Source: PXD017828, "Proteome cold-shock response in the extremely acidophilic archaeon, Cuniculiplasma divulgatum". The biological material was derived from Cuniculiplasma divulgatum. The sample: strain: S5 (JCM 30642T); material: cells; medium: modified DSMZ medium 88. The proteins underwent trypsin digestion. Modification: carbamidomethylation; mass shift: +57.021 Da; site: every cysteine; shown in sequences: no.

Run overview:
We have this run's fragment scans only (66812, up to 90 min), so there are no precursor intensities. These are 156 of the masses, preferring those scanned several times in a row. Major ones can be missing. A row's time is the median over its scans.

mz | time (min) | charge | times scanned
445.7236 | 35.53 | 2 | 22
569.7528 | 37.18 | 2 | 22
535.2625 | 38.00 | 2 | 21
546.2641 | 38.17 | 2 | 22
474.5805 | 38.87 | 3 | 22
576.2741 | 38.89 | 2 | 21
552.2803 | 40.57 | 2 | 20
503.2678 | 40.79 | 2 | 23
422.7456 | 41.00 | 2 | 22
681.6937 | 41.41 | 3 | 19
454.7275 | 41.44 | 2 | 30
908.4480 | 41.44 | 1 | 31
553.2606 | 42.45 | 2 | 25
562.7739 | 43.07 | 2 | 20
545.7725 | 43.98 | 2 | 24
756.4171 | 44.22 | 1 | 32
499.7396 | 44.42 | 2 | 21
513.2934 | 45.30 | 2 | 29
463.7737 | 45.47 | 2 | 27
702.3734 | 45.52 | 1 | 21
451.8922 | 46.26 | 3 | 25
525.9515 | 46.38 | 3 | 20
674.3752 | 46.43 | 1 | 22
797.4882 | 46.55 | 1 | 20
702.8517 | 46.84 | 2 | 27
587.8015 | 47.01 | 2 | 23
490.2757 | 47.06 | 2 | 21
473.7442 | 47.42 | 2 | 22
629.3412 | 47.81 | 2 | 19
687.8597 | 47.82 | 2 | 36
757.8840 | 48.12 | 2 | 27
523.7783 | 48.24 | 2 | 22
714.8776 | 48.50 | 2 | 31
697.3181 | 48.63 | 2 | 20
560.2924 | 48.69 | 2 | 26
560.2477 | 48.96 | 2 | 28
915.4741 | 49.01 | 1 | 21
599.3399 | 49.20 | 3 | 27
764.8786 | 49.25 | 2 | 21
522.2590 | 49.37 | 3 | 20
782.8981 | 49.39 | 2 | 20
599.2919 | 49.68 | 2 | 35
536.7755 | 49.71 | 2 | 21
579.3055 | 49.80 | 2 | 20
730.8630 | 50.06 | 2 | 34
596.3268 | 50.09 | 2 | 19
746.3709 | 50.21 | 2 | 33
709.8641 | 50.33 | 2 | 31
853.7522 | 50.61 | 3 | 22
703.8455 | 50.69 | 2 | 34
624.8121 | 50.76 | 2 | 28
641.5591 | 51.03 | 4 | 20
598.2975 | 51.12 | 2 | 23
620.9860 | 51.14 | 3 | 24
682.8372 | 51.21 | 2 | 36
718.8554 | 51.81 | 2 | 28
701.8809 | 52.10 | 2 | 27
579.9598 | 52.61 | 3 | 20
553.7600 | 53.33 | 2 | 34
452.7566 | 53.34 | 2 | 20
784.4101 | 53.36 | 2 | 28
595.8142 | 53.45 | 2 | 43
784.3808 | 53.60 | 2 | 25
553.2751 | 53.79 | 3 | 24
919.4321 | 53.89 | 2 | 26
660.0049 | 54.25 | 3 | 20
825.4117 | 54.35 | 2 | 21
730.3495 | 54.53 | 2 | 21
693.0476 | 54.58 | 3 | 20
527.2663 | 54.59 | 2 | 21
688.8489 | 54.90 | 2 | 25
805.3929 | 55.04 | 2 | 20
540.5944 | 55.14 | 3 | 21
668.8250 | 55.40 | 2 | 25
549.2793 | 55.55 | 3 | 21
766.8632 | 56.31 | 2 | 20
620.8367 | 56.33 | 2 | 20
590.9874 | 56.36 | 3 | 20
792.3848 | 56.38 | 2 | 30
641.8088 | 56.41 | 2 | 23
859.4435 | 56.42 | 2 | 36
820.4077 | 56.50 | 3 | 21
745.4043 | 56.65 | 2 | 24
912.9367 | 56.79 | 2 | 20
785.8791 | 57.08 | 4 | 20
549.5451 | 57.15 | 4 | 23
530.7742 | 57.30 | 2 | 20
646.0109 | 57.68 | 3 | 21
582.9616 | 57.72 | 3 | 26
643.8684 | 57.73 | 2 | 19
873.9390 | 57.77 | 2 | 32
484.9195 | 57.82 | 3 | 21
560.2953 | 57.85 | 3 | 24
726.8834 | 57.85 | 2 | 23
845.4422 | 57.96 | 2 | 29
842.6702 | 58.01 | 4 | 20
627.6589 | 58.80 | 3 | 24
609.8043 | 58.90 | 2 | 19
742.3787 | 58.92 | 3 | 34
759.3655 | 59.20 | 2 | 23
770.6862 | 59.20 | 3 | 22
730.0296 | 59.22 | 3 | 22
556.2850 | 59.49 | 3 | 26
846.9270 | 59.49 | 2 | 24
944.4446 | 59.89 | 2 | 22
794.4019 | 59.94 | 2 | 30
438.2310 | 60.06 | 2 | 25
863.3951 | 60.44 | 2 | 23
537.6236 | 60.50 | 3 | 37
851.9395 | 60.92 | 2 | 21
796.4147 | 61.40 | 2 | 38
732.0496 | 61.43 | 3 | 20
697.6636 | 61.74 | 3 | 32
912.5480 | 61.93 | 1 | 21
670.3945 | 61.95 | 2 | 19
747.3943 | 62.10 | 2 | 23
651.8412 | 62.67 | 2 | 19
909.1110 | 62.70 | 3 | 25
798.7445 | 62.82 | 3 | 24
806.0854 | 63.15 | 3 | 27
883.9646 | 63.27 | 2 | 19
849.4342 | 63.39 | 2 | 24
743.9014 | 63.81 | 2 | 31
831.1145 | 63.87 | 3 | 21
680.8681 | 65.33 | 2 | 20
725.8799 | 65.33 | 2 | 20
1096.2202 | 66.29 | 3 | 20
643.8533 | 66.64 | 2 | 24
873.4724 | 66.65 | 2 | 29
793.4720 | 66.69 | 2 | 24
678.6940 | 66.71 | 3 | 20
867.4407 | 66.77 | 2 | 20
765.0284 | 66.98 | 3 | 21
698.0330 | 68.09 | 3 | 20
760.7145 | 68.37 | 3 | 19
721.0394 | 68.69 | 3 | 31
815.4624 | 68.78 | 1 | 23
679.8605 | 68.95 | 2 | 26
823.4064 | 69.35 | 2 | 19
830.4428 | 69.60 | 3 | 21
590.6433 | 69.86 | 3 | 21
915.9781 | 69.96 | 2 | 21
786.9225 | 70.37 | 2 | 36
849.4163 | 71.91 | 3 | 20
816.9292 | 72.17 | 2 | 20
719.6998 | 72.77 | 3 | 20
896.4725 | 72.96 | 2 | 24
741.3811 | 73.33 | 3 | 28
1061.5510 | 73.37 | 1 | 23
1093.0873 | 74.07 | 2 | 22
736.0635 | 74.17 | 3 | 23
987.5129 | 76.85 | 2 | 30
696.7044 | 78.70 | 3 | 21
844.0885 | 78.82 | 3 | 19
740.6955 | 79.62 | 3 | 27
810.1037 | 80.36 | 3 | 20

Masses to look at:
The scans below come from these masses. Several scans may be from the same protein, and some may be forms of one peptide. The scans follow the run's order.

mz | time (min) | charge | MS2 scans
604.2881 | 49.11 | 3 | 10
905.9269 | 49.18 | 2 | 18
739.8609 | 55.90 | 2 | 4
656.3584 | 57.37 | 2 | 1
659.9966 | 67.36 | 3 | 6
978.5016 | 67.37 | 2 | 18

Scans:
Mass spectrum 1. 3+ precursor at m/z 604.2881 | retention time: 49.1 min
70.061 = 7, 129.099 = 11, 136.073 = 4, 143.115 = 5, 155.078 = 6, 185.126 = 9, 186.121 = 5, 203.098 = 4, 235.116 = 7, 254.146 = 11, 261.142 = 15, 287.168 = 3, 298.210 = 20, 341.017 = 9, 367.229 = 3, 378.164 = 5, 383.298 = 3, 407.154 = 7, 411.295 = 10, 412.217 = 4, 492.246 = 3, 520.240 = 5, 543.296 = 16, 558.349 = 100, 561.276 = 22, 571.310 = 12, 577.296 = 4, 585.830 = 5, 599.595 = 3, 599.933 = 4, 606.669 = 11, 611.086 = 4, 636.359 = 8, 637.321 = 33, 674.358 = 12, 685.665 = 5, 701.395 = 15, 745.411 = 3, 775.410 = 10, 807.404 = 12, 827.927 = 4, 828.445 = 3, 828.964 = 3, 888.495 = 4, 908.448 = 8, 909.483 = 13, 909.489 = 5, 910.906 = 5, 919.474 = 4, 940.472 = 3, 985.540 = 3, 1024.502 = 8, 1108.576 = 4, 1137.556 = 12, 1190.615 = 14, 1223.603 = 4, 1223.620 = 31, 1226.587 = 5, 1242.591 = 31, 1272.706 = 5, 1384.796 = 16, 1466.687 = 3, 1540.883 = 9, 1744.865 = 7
Assignment: TATADQDSLTGPDSIYR
Match confidence: high, 90%
Source protein: ATP-grasp superfamily enzyme (CPM_0300, A0A1N5SRJ0)
Matched peaks: [(261.142, "y_4-NH3^2"), (807.404, "y_7"), (908.448, "y_8"), (1108.576, "y_10"), (1223.603, "y_11"), (1466.687, "y_13")]

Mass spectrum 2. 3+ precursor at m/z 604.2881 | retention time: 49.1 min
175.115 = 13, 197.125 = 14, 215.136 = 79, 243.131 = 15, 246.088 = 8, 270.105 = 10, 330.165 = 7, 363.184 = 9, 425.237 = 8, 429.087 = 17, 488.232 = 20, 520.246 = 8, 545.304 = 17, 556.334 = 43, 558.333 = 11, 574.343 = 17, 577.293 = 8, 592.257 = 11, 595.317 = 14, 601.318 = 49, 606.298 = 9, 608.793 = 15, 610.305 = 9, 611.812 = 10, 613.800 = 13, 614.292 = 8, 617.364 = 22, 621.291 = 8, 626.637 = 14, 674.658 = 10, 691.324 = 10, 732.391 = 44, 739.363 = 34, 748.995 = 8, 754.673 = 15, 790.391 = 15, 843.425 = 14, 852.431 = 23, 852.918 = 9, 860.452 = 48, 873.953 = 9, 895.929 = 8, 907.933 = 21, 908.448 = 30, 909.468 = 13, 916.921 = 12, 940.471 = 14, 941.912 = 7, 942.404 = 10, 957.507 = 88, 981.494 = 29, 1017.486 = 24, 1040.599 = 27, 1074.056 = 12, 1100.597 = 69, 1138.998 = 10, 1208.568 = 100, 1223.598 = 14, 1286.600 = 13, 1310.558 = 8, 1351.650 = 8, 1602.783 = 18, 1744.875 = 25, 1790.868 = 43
Assignment: TATADQDSLTGPDSIYR
Match confidence: low, 60%
Other contenders: none of these (low, 40%)
Source protein: ATP-grasp superfamily enzyme (CPM_0300, A0A1N5SRJ0), if the peptide is right
Matched peaks: [(908.448, "y_8"), (1223.598, "y_11"), (1351.650, "y_12")]

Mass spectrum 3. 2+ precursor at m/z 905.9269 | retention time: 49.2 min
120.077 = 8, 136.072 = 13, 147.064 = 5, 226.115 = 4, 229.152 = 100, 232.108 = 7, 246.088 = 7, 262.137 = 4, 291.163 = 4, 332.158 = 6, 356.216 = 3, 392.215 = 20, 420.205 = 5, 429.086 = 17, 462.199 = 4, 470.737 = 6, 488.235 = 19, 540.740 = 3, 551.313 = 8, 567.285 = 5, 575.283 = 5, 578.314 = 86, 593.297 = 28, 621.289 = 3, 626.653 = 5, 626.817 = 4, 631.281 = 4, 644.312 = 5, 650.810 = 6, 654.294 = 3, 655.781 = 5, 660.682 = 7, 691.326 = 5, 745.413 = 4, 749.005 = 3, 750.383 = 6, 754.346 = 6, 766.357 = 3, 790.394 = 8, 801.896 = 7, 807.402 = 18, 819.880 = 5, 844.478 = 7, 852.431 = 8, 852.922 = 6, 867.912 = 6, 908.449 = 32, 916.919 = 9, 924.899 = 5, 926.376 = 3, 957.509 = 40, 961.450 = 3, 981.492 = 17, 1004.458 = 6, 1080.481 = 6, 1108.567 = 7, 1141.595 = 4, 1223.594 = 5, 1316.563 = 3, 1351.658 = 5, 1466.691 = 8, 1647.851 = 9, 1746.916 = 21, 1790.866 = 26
The same neutral mass as scan 1, in a different charge state and at about the same time. Shared peaks include scan 1's y_7, y_8, y_10, y_11 and y_13.
Assignment: TATADQDSLTGPDSIYR
Match confidence: high, 90%
Source protein: ATP-grasp superfamily enzyme (CPM_0300, A0A1N5SRJ0)
Matched peaks: [(750.383, "y_6"), (807.402, "y_7"), (819.880, "y_15^2"), (908.449, "y_8"), (1004.458, "b_10"), (1108.567, "y_10"), (1223.594, "y_11"), (1351.658, "y_12"), (1466.691, "y_13")]

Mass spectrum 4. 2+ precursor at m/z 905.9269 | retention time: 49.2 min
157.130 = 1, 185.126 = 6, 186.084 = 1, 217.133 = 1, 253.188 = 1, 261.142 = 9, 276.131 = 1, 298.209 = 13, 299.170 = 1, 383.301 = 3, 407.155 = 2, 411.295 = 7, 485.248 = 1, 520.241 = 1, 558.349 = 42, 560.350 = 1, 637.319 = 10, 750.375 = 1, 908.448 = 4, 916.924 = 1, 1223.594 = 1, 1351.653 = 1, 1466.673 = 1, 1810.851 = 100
Same precursor as scan 3 and at about the same time. The peaks in common include scan 3's y_6, y_8, y_11, y_12 and y_13.
Assignment: TATADQDSLTGPDSIYR
Match confidence: high, 90%
Source protein: ATP-grasp superfamily enzyme (CPM_0300, A0A1N5SRJ0)
Matched peaks: [(750.375, "y_6"), (908.448, "y_8"), (1223.594, "y_11"), (1351.653, "y_12"), (1466.673, "y_13"), (1810.851, "prec")]

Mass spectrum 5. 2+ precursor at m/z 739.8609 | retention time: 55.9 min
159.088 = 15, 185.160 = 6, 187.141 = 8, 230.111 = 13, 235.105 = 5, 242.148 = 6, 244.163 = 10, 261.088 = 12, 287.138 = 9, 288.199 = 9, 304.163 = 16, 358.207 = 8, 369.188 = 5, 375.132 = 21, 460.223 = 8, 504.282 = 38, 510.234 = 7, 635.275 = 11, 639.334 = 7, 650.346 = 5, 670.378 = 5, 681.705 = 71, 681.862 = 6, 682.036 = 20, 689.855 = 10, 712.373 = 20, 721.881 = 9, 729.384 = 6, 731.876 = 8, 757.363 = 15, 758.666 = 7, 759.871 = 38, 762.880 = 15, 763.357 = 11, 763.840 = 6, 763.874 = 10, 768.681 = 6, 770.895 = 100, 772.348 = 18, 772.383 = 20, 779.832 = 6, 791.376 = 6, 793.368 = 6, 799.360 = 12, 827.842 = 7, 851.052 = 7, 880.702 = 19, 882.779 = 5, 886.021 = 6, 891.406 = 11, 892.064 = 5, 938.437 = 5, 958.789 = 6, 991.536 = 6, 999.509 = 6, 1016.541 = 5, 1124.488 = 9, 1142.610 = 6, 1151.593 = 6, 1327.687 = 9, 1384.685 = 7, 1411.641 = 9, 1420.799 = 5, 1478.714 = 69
Assignment: AGLIDEADNIYER
Match confidence: high, 90%
Source protein: Replication factor C large subunit (CPM_0437, A0A1N5T593)
Matched peaks: [(242.148, "b_3"), (287.138, "y_2-NH3"), (304.163, "y_2"), (791.376, "y_6-H2O"), (1124.488, "y_9"), (1478.714, "prec")]

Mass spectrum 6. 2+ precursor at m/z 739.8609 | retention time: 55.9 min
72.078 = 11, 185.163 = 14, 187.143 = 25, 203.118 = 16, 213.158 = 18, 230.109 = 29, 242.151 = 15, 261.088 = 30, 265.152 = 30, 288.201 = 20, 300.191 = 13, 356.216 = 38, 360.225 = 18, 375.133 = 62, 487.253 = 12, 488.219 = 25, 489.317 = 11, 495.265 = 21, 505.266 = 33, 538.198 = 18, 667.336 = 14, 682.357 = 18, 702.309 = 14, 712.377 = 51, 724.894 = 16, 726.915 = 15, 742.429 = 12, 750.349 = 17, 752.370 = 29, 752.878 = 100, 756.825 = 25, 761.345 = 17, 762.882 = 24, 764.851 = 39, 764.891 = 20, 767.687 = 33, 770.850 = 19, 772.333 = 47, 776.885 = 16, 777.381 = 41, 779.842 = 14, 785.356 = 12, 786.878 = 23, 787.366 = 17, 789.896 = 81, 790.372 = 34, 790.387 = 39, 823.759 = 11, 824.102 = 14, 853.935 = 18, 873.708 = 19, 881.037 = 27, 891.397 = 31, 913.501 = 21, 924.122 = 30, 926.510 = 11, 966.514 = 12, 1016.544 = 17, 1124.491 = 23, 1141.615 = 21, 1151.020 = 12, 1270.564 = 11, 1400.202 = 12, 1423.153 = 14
Assignment: AGLIDEADNIYER
Match confidence: high, 90%
Source protein: Replication factor C large subunit (CPM_0437, A0A1N5T593)
Matched peaks: [(242.151, "b_3"), (785.356, "b_8"), (1124.491, "y_9")]

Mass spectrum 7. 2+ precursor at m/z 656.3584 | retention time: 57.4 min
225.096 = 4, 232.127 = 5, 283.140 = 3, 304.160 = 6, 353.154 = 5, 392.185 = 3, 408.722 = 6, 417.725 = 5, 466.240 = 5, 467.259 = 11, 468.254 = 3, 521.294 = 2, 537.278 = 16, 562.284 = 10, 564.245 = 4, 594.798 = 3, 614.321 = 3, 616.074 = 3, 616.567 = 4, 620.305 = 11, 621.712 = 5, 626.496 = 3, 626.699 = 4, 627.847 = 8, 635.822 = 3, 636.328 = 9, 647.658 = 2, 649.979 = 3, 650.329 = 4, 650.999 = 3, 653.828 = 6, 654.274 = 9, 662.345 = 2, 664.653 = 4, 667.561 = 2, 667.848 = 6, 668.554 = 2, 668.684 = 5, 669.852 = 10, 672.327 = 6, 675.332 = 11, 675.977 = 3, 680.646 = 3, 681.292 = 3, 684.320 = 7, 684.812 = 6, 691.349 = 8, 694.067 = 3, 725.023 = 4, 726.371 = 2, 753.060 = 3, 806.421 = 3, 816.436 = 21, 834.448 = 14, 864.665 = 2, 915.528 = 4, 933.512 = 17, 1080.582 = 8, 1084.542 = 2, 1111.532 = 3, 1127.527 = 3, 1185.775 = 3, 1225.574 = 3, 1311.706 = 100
Assignment: SHQIAPVTVFVGG
Match confidence: very high, 99%
Source protein: ATP-grasp superfamily enzyme (CPM_0300, A0A1N5SRJ0)
Matched peaks: [(225.096, "b_2"), (232.127, "y_3"), (353.154, "b_3"), (408.722, "b_8-H2O^2"), (417.725, "b_8^2"), (466.240, "b_4"), (467.259, "b_9^2"), (537.278, "b_5"), (816.436, "b_8-H2O"), (834.448, "b_8"), (933.512, "b_9"), (1080.582, "b_10"), (1311.706, "prec")]

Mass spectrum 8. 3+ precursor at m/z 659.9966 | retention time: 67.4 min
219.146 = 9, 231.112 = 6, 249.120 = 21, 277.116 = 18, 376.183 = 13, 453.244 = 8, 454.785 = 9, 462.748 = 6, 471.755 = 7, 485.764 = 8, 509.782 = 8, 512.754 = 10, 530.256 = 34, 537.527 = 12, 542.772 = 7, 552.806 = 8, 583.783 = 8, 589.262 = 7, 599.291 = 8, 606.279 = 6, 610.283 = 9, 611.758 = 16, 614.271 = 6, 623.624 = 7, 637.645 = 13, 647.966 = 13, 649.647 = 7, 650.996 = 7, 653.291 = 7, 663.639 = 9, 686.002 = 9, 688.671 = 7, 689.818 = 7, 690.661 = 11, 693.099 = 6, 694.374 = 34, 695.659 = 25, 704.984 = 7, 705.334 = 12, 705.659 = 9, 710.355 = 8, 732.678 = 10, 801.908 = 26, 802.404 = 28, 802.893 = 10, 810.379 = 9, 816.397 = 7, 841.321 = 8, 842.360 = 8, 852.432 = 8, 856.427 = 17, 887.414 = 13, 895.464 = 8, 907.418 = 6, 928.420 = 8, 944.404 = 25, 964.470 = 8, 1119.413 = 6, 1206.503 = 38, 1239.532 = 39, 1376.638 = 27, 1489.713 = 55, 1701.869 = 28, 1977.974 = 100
Assignment: no peptide assigned

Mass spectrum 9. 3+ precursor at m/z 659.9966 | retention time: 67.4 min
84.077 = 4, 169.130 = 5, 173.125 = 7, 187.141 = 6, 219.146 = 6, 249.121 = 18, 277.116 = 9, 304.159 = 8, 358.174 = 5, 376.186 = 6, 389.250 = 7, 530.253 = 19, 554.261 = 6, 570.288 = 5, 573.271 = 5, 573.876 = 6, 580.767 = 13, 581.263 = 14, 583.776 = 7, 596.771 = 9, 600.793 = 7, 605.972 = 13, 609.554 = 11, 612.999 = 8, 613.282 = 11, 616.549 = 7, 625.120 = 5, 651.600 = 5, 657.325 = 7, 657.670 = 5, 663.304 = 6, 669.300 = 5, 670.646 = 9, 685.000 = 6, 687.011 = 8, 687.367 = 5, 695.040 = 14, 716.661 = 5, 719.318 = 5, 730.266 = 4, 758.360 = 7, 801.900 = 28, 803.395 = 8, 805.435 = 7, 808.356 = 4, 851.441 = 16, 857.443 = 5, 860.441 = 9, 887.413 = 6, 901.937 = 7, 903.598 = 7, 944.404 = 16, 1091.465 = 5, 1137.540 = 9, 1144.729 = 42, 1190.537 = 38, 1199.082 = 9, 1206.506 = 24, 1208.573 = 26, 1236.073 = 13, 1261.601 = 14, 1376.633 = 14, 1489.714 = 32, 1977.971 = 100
Assignment: EFVIIDGVPVEDLPEER and a sodium ion in place of a proton (+21.982 Da), position not fixed by the fragments
Match confidence: high, 90%
Source protein: ATP-grasp superfamily enzyme (CPM_0300, A0A1N5SRJ0)
Matched peaks: [(249.121, "a_2"), (277.116, "b_2"), (304.159, "y_2"), (358.174, "b_3-H2O"), (376.186, "b_3"), (530.253, "y_4"), (758.360, "y_6"), (801.900, "y_14^2"), (851.441, "y_15^2"), (1261.601, "y_11"), (1376.633, "y_12"), (1489.714, "y_13"), (1977.971, "prec")]

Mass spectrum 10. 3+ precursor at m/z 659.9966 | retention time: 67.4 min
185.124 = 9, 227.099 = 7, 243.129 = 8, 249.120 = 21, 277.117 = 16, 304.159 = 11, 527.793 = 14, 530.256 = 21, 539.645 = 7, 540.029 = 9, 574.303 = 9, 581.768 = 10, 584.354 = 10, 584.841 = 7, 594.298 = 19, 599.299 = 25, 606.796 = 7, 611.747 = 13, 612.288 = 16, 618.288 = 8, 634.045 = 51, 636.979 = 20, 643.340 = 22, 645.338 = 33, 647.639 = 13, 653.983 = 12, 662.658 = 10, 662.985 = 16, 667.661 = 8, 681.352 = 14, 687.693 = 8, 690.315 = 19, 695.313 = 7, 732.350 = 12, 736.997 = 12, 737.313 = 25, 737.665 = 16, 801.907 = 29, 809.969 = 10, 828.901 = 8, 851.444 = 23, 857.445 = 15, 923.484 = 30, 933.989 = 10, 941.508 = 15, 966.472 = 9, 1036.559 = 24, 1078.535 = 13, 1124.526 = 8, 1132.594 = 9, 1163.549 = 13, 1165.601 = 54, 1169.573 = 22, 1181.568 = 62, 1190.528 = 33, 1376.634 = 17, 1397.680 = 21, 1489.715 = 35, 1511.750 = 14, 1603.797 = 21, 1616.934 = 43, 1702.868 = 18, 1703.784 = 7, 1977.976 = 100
Assignment: EFVIIDGVPVEDLPEER + a sodium ion in place of a proton (+21.982 Da) (site open)
Match confidence: low, 40%
Other contenders: none of these (low, 60%)
Source protein: ATP-grasp superfamily enzyme (CPM_0300, A0A1N5SRJ0), if the peptide is right
Matched peaks: [(249.120, "a_2"), (277.117, "b_2"), (304.159, "y_2"), (530.256, "y_4"), (584.354, "b_5-H2O"), (643.340, "y_5"), (653.983, "prec-H2O^3"), (801.907, "y_14^2"), (851.444, "y_15^2"), (1376.634, "y_12"), (1489.715, "y_13"), (1977.976, "prec")]

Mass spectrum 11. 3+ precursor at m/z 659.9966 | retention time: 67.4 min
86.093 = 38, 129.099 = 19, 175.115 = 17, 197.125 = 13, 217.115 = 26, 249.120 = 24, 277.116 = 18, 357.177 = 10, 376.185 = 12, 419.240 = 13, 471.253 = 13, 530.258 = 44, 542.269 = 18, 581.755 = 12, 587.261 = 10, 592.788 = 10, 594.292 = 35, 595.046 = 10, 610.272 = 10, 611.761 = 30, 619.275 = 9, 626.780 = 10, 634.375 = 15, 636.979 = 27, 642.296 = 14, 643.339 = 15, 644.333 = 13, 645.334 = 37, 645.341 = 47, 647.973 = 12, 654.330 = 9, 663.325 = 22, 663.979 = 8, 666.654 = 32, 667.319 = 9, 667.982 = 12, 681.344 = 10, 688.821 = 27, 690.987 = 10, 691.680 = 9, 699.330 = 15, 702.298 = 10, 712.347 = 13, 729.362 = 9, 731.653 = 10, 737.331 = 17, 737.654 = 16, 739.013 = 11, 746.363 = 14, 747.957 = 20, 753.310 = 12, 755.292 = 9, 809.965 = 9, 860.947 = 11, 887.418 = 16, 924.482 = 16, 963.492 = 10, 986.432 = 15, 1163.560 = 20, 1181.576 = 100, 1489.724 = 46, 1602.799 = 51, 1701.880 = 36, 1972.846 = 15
The same precursor as scan 9 and at about the same time. A modification may sit on another residue here, which would move the fragments between the two sites. Shared peaks include scan 9's b_2, b_3, y_4 and y_13.
Assignment: EFVIIDGVPVEDLPEER, carrying a sodium ion in place of a proton (+21.982 Da) at an undetermined site
Match confidence: high, 90%
Source protein: ATP-grasp superfamily enzyme (CPM_0300, A0A1N5SRJ0)
Matched peaks: [(249.120, "a_2"), (277.116, "b_2"), (376.185, "b_3"), (471.253, "b_4-H2O"), (530.258, "y_4"), (542.269, "y_9^2"), (643.339, "y_5"), (654.330, "prec-NH3^3"), (688.821, "y_12^2"), (887.418, "y_7"), (1489.724, "y_13"), (1602.799, "y_14"), (1701.880, "y_15")]

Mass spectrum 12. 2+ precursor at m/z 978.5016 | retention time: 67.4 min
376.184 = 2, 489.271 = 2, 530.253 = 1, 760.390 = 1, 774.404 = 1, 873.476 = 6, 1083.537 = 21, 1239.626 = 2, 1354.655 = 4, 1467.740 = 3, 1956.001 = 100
Compared with scan 9, this peptide measures about 21.98 Da lighter. The peaks in common include scan 9's b_3. Shifted by that mass: scan 9's y_11 to 1239.626, y_12 to 1354.655, y_13 to 1467.740.
Assignment: EFVIIDGVPVEDLPEER
Match confidence: high, 90%
Source protein: ATP-grasp superfamily enzyme (CPM_0300, A0A1N5SRJ0)
Matched peaks: [(376.184, "b_3"), (489.271, "b_4"), (774.404, "b_7"), (873.476, "b_8"), (1083.537, "y_9"), (1239.626, "y_11"), (1354.655, "y_12"), (1467.740, "y_13"), (1956.001, "prec")]

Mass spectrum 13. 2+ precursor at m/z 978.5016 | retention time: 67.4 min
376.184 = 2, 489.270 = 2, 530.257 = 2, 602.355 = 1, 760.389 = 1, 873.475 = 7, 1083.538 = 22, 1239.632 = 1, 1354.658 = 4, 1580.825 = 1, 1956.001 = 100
Same precursor as scan 12 and at about the same time. Shared peaks include scan 12's b_3, b_4, b_8, y_9, y_11 and y_12.
Assignment: EFVIIDGVPVEDLPEER
Match confidence: high, 90%
Source protein: ATP-grasp superfamily enzyme (CPM_0300, A0A1N5SRJ0)
Matched peaks: [(376.184, "b_3"), (489.270, "b_4"), (530.257, "y_4"), (602.355, "b_5"), (873.475, "b_8"), (1083.538, "y_9"), (1239.632, "y_11"), (1354.658, "y_12"), (1580.825, "y_14"), (1956.001, "prec")]

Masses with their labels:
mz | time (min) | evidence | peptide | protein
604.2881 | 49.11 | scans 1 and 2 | TATADQDSLTGPDSIYR | ATP-grasp superfamily enzyme (A0A1N5SRJ0)
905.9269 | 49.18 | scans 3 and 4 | TATADQDSLTGPDSIYR | ATP-grasp superfamily enzyme (A0A1N5SRJ0)
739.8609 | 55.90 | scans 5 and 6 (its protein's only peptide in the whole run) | AGLIDEADNIYER | Replication factor C large subunit (A0A1N5T593) (rests on one peptide)
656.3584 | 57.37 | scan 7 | SHQIAPVTVFVGG | ATP-grasp superfamily enzyme (A0A1N5SRJ0)
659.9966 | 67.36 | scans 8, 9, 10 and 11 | EFVIIDGVPVEDLPEER with a sodium ion in place of a proton (+21.982 Da) (unlocalised) | ATP-grasp superfamily enzyme (A0A1N5SRJ0)
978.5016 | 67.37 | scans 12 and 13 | EFVIIDGVPVEDLPEER | ATP-grasp superfamily enzyme (A0A1N5SRJ0)

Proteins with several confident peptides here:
- Scans 1, 3, 4, 7, 9, 11, 12 and 13: 3 peptides of ATP-grasp superfamily enzyme (CPM_0300, A0A1N5SRJ0). These scans cover residues 55-67, 115-131 and 233-249 of its 249 residues. Scans 2 and 10 may belong here too.